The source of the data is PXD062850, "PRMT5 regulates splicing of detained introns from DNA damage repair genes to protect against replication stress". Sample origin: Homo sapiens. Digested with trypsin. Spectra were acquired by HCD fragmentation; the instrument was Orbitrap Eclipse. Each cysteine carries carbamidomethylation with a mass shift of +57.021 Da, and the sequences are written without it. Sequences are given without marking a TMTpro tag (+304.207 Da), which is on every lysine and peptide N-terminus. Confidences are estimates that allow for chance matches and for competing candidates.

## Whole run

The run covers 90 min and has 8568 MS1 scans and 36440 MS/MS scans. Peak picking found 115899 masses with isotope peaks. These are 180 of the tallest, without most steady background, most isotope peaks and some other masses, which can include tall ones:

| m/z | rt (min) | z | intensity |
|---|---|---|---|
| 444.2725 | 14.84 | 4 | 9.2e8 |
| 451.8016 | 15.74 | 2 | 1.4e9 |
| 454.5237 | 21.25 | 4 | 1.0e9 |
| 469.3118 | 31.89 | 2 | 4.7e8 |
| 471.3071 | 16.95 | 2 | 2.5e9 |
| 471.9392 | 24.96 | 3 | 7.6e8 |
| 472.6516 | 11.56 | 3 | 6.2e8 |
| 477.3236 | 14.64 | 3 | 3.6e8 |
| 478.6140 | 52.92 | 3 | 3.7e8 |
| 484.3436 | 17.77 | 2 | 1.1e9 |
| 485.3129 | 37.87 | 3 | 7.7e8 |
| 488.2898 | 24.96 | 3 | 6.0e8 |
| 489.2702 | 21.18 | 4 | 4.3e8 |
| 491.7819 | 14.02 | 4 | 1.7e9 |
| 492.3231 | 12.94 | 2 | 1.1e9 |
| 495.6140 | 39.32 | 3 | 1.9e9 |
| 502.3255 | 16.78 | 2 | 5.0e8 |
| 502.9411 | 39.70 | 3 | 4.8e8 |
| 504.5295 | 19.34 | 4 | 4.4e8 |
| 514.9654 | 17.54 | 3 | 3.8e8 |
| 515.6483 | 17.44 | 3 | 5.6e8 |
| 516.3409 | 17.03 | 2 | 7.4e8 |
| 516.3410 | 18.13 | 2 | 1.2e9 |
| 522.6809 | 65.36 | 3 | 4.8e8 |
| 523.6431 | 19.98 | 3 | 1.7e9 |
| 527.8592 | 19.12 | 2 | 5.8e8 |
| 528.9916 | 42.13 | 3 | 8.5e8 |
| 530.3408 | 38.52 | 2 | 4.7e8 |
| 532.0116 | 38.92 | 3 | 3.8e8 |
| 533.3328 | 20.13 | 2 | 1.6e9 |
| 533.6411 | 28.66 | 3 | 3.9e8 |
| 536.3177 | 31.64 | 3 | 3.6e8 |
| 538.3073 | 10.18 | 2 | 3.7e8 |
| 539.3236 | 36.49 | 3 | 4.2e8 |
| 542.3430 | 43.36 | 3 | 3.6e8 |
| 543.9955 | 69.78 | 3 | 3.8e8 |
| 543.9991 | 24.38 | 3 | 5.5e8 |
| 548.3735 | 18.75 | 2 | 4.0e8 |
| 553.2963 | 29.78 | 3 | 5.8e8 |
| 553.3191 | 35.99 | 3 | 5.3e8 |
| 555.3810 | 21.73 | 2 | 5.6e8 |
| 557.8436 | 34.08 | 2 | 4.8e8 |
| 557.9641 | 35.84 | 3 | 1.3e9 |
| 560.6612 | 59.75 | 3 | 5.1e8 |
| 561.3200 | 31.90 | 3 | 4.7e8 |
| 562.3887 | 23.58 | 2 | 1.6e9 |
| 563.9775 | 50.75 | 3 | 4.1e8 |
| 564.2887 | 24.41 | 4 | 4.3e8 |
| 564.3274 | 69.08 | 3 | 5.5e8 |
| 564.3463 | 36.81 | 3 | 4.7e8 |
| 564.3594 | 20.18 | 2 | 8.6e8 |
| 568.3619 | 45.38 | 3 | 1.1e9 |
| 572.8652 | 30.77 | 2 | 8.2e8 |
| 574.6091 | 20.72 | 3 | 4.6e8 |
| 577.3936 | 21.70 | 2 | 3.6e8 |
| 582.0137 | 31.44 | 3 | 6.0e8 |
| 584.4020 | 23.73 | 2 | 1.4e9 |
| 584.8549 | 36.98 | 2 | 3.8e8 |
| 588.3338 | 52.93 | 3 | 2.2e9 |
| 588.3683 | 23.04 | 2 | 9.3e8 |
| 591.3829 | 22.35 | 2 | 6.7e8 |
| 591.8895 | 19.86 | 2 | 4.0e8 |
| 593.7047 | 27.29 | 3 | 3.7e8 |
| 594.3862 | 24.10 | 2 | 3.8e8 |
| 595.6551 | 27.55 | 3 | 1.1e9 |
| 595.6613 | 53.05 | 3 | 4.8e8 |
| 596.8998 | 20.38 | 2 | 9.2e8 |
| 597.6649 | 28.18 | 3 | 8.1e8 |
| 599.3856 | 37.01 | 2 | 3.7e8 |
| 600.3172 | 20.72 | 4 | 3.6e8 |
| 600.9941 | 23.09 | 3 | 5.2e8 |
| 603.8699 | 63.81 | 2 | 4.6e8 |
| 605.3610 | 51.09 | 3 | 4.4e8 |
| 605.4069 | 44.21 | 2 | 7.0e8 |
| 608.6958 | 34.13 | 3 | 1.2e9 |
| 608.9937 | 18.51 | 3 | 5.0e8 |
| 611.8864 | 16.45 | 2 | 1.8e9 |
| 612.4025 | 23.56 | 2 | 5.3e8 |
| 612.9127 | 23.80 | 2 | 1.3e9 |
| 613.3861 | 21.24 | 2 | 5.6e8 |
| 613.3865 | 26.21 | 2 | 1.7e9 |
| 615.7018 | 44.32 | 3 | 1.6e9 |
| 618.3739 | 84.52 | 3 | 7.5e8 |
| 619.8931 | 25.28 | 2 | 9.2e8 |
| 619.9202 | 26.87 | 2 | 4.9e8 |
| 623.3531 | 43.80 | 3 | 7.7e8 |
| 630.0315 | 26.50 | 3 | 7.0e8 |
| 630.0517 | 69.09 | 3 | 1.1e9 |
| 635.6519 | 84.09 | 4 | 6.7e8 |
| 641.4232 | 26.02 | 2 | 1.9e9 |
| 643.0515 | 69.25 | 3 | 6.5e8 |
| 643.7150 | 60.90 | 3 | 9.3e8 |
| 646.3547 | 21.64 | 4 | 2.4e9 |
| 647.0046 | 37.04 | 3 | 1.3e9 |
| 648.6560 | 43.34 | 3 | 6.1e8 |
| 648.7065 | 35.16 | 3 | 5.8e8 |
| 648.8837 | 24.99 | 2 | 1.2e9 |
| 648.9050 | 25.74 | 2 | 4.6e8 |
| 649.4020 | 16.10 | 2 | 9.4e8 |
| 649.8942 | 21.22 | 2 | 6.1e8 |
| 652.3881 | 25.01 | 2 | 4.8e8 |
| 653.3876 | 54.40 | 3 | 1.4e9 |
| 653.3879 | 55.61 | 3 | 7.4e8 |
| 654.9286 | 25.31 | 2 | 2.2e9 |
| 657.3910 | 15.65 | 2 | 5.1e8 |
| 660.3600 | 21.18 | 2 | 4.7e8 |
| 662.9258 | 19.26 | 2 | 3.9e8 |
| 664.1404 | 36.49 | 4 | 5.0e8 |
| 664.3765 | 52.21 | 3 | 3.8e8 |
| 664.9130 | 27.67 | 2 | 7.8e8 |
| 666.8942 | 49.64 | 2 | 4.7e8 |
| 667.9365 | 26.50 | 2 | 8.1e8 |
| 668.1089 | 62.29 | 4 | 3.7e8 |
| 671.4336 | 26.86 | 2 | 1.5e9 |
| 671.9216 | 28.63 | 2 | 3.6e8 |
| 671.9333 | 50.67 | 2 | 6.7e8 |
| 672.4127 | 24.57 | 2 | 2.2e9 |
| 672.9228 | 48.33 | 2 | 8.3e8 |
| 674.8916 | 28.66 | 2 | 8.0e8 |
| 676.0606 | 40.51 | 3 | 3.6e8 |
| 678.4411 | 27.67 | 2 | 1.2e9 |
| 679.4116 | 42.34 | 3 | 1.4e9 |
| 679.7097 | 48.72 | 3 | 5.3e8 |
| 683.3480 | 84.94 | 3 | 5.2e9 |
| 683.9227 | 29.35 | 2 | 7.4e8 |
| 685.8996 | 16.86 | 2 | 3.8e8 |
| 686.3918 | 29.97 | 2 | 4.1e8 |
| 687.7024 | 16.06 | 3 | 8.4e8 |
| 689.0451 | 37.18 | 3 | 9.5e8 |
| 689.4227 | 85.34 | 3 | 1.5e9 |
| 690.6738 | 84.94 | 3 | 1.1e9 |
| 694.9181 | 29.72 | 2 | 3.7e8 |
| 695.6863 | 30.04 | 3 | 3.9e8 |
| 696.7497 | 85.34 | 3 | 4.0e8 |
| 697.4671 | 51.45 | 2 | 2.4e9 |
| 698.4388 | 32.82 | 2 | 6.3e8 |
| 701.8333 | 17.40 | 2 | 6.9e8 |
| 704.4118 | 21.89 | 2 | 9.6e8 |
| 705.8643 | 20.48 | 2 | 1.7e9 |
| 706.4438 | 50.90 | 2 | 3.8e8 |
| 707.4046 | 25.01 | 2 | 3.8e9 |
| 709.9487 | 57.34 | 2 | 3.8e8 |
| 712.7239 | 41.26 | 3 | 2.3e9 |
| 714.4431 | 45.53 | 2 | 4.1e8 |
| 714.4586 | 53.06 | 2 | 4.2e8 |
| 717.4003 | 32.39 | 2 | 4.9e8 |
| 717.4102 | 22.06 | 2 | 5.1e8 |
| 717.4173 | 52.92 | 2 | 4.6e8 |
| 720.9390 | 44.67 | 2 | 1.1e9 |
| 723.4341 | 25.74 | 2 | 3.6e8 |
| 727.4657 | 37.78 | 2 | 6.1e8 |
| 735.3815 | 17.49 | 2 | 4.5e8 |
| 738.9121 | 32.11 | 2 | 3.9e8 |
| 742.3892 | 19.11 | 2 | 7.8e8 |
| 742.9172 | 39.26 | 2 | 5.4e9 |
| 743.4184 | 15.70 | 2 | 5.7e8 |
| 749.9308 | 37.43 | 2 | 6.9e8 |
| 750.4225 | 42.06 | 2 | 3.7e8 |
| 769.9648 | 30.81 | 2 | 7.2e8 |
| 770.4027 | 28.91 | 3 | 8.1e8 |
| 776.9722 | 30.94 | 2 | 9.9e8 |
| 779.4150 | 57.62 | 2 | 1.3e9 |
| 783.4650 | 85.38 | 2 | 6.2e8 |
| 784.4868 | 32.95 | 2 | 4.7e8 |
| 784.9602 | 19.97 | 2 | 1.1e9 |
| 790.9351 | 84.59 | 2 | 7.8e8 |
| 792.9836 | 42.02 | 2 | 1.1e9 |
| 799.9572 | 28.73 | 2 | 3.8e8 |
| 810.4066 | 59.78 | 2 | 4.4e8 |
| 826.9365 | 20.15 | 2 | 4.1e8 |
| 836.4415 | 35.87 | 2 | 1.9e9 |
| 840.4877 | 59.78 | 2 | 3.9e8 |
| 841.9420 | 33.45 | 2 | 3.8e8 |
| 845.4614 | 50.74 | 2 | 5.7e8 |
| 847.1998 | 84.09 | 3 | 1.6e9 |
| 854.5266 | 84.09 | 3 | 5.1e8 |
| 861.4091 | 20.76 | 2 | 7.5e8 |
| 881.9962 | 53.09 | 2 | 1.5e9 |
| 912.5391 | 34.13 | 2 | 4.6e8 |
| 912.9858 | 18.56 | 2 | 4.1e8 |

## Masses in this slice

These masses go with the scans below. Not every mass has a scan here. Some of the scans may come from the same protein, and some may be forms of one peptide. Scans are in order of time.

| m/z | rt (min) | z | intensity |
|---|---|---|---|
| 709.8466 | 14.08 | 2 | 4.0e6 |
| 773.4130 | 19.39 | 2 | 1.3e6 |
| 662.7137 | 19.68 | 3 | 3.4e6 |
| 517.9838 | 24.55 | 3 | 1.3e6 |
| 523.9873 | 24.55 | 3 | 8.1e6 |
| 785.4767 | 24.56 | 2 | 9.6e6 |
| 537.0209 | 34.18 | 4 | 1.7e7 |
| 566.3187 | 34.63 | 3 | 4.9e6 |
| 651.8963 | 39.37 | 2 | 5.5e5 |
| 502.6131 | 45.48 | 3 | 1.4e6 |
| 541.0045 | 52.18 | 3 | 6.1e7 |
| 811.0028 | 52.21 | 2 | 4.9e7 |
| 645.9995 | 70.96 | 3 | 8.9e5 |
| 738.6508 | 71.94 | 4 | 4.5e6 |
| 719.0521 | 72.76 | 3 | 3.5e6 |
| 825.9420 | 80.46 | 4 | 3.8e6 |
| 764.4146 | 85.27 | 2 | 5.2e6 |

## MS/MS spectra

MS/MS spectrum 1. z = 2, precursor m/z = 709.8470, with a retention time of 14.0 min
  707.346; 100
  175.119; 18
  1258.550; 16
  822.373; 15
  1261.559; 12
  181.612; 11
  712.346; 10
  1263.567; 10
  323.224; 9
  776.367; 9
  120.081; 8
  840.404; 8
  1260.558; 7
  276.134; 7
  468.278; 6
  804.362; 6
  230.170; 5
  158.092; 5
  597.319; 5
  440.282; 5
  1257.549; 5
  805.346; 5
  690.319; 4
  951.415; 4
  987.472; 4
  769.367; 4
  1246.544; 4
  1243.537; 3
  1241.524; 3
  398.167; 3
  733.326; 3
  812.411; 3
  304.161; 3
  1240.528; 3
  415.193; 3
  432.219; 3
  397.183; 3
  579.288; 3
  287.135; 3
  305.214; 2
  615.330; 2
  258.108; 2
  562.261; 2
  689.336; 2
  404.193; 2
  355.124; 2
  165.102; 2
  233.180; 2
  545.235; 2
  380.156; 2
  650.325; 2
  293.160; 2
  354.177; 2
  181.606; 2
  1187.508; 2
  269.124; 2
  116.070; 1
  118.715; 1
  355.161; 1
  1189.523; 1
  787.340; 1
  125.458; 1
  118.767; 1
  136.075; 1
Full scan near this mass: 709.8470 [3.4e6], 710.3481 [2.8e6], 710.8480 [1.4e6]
Fragment matches: y(1) (175.119), y(2) (304.161), y(3) (432.219), y(4) (579.288), y(5) (650.325), y(6) (707.346), y(6)++ (354.177), y(7) (822.373), y(8) (951.415), b(1) (468.278), b(2) (597.319), b(3) (712.346), b(4) (769.367), b(5) (840.404), b(6) (987.472), y(1)-NH3 (158.092), y(2)-NH3 (287.135), y(3)-NH3 (415.193), y(4)-NH3 (562.261), y(6)-H2O (689.336), y(6)-NH3 (690.319), y(7)-H2O (804.362), y(7)-NH3 (805.346), a(1) (440.282), a(5) (812.411), int. QE (258.108), int. FQ (276.134), int. GAFQ (404.193), imm(F) (120.081), imm(Y) (136.075), tag ion (305.214)
Candidate: YEN(+0.98)GAFQER (prob. 99%)

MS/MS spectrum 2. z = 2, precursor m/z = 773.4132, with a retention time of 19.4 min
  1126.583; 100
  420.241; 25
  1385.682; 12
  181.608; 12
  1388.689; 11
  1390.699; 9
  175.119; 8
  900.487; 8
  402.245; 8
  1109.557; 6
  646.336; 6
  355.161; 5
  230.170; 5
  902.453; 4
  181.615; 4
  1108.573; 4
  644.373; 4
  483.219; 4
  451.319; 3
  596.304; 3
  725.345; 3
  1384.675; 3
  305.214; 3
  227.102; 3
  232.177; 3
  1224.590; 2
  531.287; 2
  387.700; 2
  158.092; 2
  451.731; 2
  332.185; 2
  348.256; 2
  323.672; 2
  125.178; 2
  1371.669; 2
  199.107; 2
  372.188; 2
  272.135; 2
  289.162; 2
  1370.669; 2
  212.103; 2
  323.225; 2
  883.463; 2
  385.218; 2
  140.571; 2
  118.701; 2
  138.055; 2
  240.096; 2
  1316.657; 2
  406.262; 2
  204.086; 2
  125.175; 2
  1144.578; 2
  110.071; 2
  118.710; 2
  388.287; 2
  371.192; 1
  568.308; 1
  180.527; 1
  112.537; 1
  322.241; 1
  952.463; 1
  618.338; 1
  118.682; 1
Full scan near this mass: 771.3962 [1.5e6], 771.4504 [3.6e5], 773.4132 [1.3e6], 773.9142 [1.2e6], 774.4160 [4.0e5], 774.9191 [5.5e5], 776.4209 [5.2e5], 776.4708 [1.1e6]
Fragment matches: y(1) (175.119), y(2) (289.162), y(3) (402.245), y(4) (531.287), y(5) (644.373), y(7) (900.487), y(9) (1126.583), b(1) (420.241), b(3) (646.336), b(5) (902.453), b(7) (1144.578), y(1)-NH3 (158.092), y(2)-NH3 (272.135), y(3)-NH3 (385.218), y(7)-NH3 (883.463), y(9)-H2O (1108.573), y(9)-NH3 (1109.557), a(3) (618.338), int. PE-CO (199.107), int. PE (227.102), int. PEQ (355.161), int. QLE (371.192), int. PEQQ (483.219), int. PEQQL (596.304), int. PEQQLE (725.345), tag ion (305.214)
Candidate: DPEQQLELNR (prob. 99%)

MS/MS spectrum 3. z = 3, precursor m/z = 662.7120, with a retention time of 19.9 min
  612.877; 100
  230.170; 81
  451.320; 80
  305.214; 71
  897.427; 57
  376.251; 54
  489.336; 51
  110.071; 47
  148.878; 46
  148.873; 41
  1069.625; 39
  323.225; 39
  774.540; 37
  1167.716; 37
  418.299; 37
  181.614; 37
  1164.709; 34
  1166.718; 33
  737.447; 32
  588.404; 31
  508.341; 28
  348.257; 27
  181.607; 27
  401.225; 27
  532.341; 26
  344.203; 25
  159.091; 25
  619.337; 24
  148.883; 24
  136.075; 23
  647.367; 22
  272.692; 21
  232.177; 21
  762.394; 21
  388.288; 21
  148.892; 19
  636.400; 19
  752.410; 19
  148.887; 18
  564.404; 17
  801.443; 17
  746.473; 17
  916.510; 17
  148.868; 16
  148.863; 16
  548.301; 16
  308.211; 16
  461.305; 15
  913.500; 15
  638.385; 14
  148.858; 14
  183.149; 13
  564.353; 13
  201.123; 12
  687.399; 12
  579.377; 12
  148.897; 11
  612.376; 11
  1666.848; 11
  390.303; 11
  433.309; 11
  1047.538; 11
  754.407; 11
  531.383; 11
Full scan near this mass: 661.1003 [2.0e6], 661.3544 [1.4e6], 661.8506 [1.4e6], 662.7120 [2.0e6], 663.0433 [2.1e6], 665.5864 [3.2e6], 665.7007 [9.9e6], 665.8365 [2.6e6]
Fragment matches: y(1) (451.320), y(2) (564.404), y(4) (774.540), y(8)++ (612.877), b(2) (461.305), b(3) (532.341), b(4) (647.367), b(5) (762.394), y(11)-H2O++ (754.407), a(2) (433.309), imm(H) (110.071), tag ion (305.214)
Candidate: GVADDQGQHPLLK (prob. 99%)

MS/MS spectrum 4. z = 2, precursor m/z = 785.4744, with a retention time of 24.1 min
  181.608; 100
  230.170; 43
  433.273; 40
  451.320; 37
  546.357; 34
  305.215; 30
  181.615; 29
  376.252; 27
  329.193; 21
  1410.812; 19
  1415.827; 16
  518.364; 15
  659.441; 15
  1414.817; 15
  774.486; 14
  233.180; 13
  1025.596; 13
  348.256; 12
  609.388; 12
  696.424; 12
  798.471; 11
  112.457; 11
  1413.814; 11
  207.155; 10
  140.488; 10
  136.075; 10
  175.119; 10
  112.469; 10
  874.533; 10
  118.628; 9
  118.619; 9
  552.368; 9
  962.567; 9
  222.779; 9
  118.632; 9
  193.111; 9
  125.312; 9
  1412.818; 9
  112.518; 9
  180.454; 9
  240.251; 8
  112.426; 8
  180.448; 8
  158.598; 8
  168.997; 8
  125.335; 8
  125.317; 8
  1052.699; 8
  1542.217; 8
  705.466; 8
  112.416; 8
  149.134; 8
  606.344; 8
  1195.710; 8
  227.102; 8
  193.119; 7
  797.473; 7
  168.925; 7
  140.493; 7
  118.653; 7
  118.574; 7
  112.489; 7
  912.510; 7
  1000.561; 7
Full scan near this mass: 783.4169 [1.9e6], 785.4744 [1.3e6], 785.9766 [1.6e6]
Fragment matches: y(1) (451.320), y(2) (552.368), y(3) (609.388), y(4) (696.424), y(5) (797.473), b(1) (376.252), b(2) (433.273), b(3) (546.357), b(4) (659.441), b(6) (874.533), a(1) (348.256), a(3) (518.364), tag ion (305.215)
Candidate: AGLLNTSGTK (prob. 99%)

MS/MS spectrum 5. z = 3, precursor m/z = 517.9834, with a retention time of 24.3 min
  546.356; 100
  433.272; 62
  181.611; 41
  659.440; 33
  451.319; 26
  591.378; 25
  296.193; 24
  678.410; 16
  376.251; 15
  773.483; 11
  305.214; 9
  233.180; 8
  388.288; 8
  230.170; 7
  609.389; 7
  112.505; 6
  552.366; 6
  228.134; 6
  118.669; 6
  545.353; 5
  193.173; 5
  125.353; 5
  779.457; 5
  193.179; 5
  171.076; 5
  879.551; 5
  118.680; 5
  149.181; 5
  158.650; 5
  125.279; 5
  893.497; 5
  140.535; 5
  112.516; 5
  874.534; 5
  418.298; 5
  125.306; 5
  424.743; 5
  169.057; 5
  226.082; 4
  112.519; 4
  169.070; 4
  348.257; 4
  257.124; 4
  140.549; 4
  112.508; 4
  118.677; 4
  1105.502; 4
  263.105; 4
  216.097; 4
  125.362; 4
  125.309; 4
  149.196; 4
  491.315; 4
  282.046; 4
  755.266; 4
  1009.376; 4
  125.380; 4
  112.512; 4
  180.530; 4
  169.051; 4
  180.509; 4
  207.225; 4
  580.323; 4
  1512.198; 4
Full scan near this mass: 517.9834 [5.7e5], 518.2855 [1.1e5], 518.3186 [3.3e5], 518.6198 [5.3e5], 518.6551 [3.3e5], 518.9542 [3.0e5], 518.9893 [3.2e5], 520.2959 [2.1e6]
Fragment matches: no assignments
Candidate: no confident match

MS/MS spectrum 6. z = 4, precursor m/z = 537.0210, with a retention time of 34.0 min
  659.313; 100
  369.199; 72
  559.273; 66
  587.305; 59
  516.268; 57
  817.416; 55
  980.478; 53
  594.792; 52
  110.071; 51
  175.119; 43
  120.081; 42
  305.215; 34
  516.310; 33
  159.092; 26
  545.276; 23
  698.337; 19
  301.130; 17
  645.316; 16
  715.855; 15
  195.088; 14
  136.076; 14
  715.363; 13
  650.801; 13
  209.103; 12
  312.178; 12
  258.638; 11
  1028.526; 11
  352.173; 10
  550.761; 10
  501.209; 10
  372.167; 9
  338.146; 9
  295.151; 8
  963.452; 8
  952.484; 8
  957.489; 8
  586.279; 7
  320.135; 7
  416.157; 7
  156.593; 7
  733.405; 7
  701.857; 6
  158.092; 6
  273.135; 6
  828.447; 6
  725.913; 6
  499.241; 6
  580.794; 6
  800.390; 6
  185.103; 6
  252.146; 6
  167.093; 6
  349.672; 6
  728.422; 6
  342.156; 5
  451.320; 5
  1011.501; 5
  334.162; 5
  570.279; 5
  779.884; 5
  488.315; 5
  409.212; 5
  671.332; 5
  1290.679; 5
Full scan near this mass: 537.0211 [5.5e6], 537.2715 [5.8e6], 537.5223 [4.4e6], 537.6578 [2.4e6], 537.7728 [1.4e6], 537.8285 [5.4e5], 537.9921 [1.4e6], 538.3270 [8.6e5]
Fragment matches: y(1) (175.119), y(2) (312.178), y(2)++ (156.593), y(3) (369.199), y(3)++ (185.103), y(4) (516.268), y(4)++ (258.638), y(5) (587.305), y(6) (715.363), y(7) (828.447), y(8) (957.489), y(9) (1028.526), b(2) (516.310), b(4) (817.416), b(5) (980.478), b(6)++ (559.273), b(7)++ (594.792), b(8)++ (659.313), b(9)++ (715.855), b(10)++ (779.884), y(1)-NH3 (158.092), y(2)-NH3 (295.151), y(3)-NH3 (352.173), y(4)-NH3 (499.241), y(5)-NH3 (570.279), y(6)-NH3 (698.337), y(6)-NH3++ (349.672), y(9)-NH3 (1011.501), b(4)-NH3 (800.390), b(5)-NH3 (963.452), b(6)-NH3++ (550.761), b(7)-NH3++ (586.279), b(8)-NH3++ (650.801), a(2) (488.315), a(5) (952.484), int. GH-CO (167.093), int. GH (195.088), int. HA (209.103), int. NW-CO (273.135), int. NW (301.130), int. HAE-H2O (320.135), int. HAE (338.146), int. FGH (342.156), int. YHA (372.167), int. NWD (416.157), int. YHAE (501.209), imm(H) (110.071), imm(F) (120.081), imm(Y) (136.076), imm(W) (159.092), tag ion (305.215)
Candidate: PNWDYHAEIQAFGHR (prob. 99%)

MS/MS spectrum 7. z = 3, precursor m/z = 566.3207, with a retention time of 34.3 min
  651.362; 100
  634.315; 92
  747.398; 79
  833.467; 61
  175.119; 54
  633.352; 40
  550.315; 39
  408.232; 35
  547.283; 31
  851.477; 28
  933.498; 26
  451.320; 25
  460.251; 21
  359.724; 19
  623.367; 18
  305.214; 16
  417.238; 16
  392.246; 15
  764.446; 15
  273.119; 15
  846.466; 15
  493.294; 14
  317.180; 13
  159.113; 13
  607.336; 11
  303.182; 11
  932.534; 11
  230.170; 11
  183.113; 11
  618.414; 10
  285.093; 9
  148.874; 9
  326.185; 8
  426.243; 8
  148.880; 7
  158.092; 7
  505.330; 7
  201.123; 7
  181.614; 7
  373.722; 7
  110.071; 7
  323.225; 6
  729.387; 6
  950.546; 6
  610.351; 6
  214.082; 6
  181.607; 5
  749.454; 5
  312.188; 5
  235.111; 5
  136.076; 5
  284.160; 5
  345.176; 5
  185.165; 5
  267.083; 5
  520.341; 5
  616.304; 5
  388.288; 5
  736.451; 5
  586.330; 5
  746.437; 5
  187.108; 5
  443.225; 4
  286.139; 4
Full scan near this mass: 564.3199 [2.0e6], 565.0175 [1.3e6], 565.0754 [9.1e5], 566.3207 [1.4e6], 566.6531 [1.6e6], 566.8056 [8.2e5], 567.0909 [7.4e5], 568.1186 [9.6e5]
Fragment matches: y(1) (175.119), y(4) (460.251), y(5) (547.283), y(6) (634.315), y(7) (747.398), y(8) (846.466), y(9) (933.498), b(1) (392.246), b(2) (493.294), b(3) (550.315), b(4) (651.362), b(5) (764.446), b(6) (851.477), b(7) (950.546), y(1)-NH3 (158.092), y(2)-NH3 (273.119), y(4)-NH3 (443.225), y(6)-H2O (616.304), y(7)-H2O (729.387), b(4)-H2O (633.352), b(5)-H2O (746.437), b(6)-H2O (833.467), b(7)-H2O (932.534), a(4) (623.367), a(5) (736.451), int. SV-CO (159.113), int. IS-H2O (183.113), int. SV (187.108), int. IS (201.123), int. GLD (286.139), int. ISSG (345.176), tag ion (305.214)
Candidate: STGTISVISSGLDR (prob. 99%)

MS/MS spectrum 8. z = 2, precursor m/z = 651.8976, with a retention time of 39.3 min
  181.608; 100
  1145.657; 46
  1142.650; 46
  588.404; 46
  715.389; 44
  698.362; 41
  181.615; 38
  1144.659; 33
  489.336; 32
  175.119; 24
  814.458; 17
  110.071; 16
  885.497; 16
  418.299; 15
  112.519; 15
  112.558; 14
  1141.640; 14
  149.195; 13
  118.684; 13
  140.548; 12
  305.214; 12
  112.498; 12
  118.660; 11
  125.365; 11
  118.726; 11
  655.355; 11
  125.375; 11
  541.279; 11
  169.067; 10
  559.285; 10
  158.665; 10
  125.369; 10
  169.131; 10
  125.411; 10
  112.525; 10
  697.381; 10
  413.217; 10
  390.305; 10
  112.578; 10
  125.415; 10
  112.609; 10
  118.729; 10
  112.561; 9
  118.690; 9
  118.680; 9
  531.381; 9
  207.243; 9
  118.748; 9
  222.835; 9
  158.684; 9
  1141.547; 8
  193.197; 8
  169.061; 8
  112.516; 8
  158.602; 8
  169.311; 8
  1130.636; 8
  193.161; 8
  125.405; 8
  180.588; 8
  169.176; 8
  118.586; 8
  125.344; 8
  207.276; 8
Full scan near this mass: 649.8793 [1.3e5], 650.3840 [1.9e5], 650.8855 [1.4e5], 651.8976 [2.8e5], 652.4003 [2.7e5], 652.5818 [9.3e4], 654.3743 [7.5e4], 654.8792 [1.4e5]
Fragment matches: y(1) (175.119), y(6) (715.389), y(7) (814.458), y(8) (885.497), b(1) (418.299), b(2) (489.336), b(3) (588.404), y(6)-NH3 (698.362), a(1) (390.305), int. PPFA (413.217), int. PPFAQ (541.279), tag ion (305.214)
Candidate: LAVPPFAQR (prob. 95%)

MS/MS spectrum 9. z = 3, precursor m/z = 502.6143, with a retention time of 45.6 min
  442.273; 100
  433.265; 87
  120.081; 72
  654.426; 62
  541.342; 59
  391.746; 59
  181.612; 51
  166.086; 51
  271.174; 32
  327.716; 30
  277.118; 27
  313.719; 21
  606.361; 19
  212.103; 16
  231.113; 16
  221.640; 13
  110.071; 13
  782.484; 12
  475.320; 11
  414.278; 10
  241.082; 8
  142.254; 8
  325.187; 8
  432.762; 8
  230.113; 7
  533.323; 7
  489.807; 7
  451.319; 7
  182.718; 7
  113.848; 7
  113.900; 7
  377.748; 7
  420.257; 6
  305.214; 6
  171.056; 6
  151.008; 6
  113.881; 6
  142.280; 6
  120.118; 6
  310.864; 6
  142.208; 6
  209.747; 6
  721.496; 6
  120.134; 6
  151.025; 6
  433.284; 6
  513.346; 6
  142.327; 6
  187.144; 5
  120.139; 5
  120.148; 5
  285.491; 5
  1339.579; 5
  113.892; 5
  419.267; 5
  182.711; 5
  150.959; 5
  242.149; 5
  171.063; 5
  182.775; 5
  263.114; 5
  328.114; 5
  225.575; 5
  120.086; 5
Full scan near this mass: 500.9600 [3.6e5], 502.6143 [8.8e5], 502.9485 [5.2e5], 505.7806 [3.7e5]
Fragment matches: y(1) (166.086), b(1) (442.273), b(1)++ (221.640), b(2) (541.342), b(2)++ (271.174), b(3) (654.426), b(3)++ (327.716), b(4) (782.484), b(4)++ (391.746), b(8)++ (606.361), y(2)-H2O (277.118), b(5)-H2O++ (433.265), b(6)-H2O++ (489.807), b(7)-H2O++ (533.323), a(1) (414.278), a(2) (513.346), int. QT-H2O (212.103), int. QT (230.113), int. IQ (242.149), imm(H) (110.071), imm(F) (120.081), tag ion (305.214)
Candidate: HVIQTLSQEF (prob. 98%)

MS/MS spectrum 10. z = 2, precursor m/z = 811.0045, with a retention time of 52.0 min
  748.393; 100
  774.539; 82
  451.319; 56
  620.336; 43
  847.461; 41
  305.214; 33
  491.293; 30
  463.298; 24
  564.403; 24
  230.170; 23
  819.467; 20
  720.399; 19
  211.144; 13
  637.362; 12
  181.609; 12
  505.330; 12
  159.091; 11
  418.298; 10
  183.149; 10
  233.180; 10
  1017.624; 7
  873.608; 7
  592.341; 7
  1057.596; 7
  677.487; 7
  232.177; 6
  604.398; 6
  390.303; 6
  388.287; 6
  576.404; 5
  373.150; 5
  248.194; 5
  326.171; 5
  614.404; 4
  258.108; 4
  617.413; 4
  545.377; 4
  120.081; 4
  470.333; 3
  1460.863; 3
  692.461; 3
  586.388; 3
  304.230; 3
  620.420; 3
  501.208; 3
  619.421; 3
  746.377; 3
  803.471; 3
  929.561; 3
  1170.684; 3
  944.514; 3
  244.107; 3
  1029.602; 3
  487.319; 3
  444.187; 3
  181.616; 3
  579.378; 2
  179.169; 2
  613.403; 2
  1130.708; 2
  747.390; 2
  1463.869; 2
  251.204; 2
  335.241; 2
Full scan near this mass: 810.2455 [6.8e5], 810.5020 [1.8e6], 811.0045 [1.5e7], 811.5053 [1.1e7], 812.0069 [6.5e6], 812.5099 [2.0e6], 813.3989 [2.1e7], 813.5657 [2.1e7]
Fragment matches: y(1) (451.319), y(2) (564.403), y(3) (677.487), y(4) (774.539), y(5) (873.608), y(7) (1130.708), b(1) (491.293), b(2) (620.336), b(3) (748.393), b(4) (847.461), b(5) (944.514), b(6) (1057.596), b(7) (1170.684), a(1) (463.298), a(2) (592.341), a(3) (720.399), a(4) (819.467), a(6) (1029.602), int. PL-CO (183.149), int. PL (211.144), int. EQ (258.108), imm(W) (159.091), tag ion (305.214)
Candidate: WEQVPLIK (prob. 99%)
Further peaks fit a co-eluting peptide: ISVPIDLQK (2+, m/z 811.01): b(2) (505.330), y(2) (579.378), b(3) (604.398), y(3) (692.461), b(6) (929.561), y(6) (1017.624)

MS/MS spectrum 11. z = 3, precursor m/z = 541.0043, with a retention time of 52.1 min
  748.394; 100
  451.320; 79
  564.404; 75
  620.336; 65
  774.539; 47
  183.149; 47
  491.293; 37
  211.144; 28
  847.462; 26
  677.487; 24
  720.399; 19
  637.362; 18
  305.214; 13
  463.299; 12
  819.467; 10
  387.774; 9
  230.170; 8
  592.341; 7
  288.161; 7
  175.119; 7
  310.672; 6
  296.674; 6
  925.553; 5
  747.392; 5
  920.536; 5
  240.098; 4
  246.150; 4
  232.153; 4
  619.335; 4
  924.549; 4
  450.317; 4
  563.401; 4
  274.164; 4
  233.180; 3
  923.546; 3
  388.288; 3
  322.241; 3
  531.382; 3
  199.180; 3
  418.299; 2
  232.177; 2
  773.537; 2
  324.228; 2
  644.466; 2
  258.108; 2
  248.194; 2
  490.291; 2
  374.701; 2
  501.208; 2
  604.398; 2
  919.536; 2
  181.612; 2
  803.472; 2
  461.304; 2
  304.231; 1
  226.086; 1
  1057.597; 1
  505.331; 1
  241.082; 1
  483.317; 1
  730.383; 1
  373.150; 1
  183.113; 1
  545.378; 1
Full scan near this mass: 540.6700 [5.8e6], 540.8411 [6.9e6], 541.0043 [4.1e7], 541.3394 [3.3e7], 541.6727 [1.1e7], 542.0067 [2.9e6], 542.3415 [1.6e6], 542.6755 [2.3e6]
The same neutral mass as scan 10, at another charge and at about the same time. The peaks in common include scan 10's b(2), b(3), b(4), b(6), y(1), y(2), y(3) and y(4).
Fragment matches: y(1) (451.320), y(2) (564.404), y(3) (677.487), y(4) (774.539), y(4)++ (387.774), b(1) (491.293), b(2) (620.336), b(3) (748.394), b(4) (847.462), b(6) (1057.597), b(3)-H2O (730.383), a(1) (463.299), a(2) (592.341), a(3) (720.399), a(4) (819.467), int. PL-CO (183.149), int. PL (211.144), int. EQ-H2O (240.098), int. EQ (258.108), int. PLI (324.228), tag ion (305.214)
Candidate: WEQVPLIK (prob. 99%)

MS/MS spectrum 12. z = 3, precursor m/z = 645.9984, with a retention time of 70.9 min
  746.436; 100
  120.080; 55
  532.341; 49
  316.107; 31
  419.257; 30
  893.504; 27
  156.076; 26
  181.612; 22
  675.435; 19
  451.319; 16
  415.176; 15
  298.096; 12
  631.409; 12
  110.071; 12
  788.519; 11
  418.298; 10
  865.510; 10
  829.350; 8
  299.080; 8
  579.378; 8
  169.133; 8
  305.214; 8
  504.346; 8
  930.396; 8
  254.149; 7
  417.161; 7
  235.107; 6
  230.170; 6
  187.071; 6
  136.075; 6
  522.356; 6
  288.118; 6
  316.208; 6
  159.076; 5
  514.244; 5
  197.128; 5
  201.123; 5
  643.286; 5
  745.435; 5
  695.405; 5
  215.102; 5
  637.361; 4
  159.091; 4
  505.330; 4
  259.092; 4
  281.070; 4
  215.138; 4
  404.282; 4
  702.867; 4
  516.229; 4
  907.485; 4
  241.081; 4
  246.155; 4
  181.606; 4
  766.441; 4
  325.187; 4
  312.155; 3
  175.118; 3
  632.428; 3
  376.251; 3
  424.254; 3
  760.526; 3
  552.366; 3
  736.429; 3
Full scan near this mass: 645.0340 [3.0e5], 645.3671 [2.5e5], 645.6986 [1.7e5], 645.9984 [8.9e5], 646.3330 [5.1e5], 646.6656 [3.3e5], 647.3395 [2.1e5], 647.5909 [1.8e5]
Fragment matches: y(1) (156.076), y(2) (316.107), y(3) (415.176), y(4) (514.244), y(5) (643.286), y(7) (829.350), y(8) (930.396), b(1) (419.257), b(2) (532.341), b(3) (631.409), b(4) (746.436), b(5) (893.504), y(2)-H2O (298.096), a(2) (504.346), a(5) (865.510), int. TG (159.076), int. GE (187.071), int. LT-H2O (197.128), int. VD (215.102), int. LT (215.138), int. EE-H2O (241.081), int. EE (259.092), int. TGE (288.118), int. TGEE (417.161), imm(H) (110.071), imm(F) (120.080), tag ion (305.214)
Candidate: NLVDFLTGEEVVCH (prob. 99%)

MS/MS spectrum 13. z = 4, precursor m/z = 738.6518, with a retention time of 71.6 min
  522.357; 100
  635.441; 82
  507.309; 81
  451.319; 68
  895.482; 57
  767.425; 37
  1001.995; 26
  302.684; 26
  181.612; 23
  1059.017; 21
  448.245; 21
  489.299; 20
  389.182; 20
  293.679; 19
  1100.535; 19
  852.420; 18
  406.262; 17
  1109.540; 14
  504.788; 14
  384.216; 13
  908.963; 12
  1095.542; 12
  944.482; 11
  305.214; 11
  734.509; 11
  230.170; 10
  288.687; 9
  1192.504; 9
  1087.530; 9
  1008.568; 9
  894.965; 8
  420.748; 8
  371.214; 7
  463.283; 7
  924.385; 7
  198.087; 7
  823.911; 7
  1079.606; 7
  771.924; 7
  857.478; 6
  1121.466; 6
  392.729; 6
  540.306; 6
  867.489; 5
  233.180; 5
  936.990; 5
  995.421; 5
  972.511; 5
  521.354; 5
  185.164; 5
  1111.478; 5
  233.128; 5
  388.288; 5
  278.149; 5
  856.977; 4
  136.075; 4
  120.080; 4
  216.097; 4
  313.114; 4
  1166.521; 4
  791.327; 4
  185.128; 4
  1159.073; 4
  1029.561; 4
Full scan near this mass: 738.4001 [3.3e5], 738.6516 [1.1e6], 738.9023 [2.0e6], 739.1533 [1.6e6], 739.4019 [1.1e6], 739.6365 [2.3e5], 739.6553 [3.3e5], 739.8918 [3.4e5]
Fragment matches: y(1) (451.319), y(2) (522.357), y(3) (635.441), y(4) (734.509), y(12)++ (771.924), y(14)++ (856.977), y(15)++ (936.990), y(16)++ (972.511), b(1) (406.262), b(2) (507.309), b(4) (767.425), b(5) (895.482), b(6) (1008.568), b(7) (1079.606), b(2)-H2O (489.299), a(5) (867.489), int. IA (185.128), int. SQ-H2O (198.087), int. SQ (216.097), int. PYQ (389.182), imm(Y) (136.075), tag ion (305.214), y(14)++ M+1 (857.478)
Candidate: TTPYQIACGISQGLADNTVIAK, carrying a sodium ion in place of a proton (+21.982 Da) at an undetermined site (prob. 90%)

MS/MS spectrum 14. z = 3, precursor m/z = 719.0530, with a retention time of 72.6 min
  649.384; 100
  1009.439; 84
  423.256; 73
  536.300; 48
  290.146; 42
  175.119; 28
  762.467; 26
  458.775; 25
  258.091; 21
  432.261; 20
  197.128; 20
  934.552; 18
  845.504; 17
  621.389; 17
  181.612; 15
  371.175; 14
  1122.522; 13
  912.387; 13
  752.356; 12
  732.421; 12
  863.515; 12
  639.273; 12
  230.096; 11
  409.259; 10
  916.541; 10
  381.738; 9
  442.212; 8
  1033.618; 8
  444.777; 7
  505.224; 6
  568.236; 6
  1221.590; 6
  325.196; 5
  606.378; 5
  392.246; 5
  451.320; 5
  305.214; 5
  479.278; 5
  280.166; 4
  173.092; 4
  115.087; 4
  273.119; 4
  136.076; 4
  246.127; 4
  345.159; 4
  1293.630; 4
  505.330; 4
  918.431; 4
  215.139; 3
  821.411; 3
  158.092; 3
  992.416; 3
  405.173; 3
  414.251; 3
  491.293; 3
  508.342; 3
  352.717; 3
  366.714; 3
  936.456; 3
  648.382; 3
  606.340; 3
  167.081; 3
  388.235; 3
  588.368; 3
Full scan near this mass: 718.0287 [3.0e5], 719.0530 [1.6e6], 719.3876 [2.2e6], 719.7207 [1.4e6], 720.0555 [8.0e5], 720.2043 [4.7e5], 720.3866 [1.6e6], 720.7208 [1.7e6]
Fragment matches: y(1) (175.119), y(2) (290.146), y(3) (405.173), y(4) (568.236), y(5) (639.273), y(6) (752.356), y(7) (912.387), y(8) (1009.439), y(8)++ (505.224), y(9) (1122.522), y(10) (1221.590), b(1) (392.246), b(2) (479.278), b(3) (536.300), b(4) (649.384), b(5) (762.467), b(6) (863.515), b(7) (934.552), b(8) (1033.618), y(1)-NH3 (158.092), y(2)-NH3 (273.119), y(8)-NH3 (992.416), b(6)-H2O (845.504), b(7)-H2O (916.541), a(4) (621.389), int. TA (173.092), int. LT-H2O (197.128), int. LT (215.139), int. PC-CO (230.096), int. PC (258.091), int. CLA (345.159), int. LPC (371.175), int. PCLA (442.212), imm(Y) (136.076), tag ion (305.214)
Candidate: SSGILTAVLPCLAYDDR (prob. 99%)

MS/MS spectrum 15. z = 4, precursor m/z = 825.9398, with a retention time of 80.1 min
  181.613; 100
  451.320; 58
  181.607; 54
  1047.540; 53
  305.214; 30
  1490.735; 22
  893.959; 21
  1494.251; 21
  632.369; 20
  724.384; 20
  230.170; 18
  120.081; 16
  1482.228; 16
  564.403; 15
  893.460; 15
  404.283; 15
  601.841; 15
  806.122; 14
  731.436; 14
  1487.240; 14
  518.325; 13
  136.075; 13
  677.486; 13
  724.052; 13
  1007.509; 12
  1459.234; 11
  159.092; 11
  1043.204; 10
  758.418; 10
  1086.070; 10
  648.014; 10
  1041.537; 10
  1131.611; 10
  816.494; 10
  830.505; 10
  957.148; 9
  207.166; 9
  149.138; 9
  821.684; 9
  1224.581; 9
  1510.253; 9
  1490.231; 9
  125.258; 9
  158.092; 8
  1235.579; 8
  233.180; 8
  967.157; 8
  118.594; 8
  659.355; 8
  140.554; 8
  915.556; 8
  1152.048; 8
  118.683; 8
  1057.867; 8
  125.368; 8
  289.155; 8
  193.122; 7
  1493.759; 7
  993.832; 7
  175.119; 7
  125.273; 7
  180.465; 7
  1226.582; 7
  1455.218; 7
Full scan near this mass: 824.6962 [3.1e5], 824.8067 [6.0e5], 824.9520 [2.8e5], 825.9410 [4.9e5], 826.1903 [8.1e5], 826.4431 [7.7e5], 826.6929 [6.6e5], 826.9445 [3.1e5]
Fragment matches: y(1) (451.320), y(2) (564.403), y(3) (677.486), y(7)++ (601.841), y(8)++ (659.355), y(12)++ (893.460), y(13)+++ (648.014), y(15)+++ (724.052), b(1) (404.283), b(2) (518.325), b(3) (632.369), b(4) (731.436), b(5) (830.505), b(7) (1131.611), b(10)++ (758.418), b(15)-NH3++ (1041.537), parent-NH3++++ (821.684), imm(W) (159.092), tag ion (305.214), y(15)+++ M+1 (724.384), y(12)++ M+1 (893.959)
Candidate: VNNVVWDLDRPLEEDCTLELLK and a sodium ion in place of a proton (+21.982 Da), position not fixed by the fragments (prob. 90%)

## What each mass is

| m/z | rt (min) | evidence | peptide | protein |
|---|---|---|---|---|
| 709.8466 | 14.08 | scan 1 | YEN(+0.98)GAFQER | DTYMK |
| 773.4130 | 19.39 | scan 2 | DPEQQLELNR | PMEPA1 |
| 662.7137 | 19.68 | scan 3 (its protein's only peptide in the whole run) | GVADDQGQHPLLK | ATRIP (rests on one peptide) |
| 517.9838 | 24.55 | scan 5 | not assigned | - |
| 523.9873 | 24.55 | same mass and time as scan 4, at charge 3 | AGLLNTSGTK | VAC14 |
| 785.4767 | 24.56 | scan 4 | AGLLNTSGTK | VAC14 |
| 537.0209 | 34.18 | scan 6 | PNWDYHAEIQAFGHR | MRPL44 |
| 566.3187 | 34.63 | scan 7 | STGTISVISSGLDR | CDH3 |
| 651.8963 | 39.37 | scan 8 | LAVPPFAQR | PMEPA1 |
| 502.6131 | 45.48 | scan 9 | HVIQTLSQEF | VAC14 |
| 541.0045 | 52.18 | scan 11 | WEQVPLIK | DTYMK |
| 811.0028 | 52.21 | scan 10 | WEQVPLIK | DTYMK |
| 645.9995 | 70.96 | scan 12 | NLVDFLTGEEVVCH | MRPL44 |
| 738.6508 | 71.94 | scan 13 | TTPYQIACGISQGLADNTVIAK and a sodium ion in place of a proton (+21.982 Da), position not fixed by the fragments | TARS1 |
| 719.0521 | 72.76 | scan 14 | SSGILTAVLPCLAYDDR | VAC14 |
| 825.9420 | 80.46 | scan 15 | VNNVVWDLDRPLEEDCTLELLK with a sodium ion in place of a proton (+21.982 Da); the site is not settled | TARS1 |
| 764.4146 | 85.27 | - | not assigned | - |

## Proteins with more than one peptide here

- Scans 1, 10 and 11: 2 peptides of Thymidylate kinase (DTYMK, P23919). These scans cover residues 77-84 and 151-159 of its 212 residues.
- Scans 2 and 8: 2 peptides of Protein TMEPAI (PMEPA1, Q969W9). These scans cover residues 119-127 and 171-180 of its 287 residues.
- Scans 4, 9 and 14: 3 peptides of Protein VAC14 homolog (VAC14, Q08AM6). These scans cover residues 51-60, 297-313 and 503-512 of its 782 residues.
- Scans 6 and 12: 2 peptides of Large ribosomal subunit protein mL44 (MRPL44, Q9H9J2). These scans cover residues 64-78 and 155-168 of its 332 residues.
- Scans 13 and 15: 2 peptides of Threonine--tRNA ligase 1, cytoplasmic (TARS1, P26639). These scans cover residues 100-143 of its 723 residues.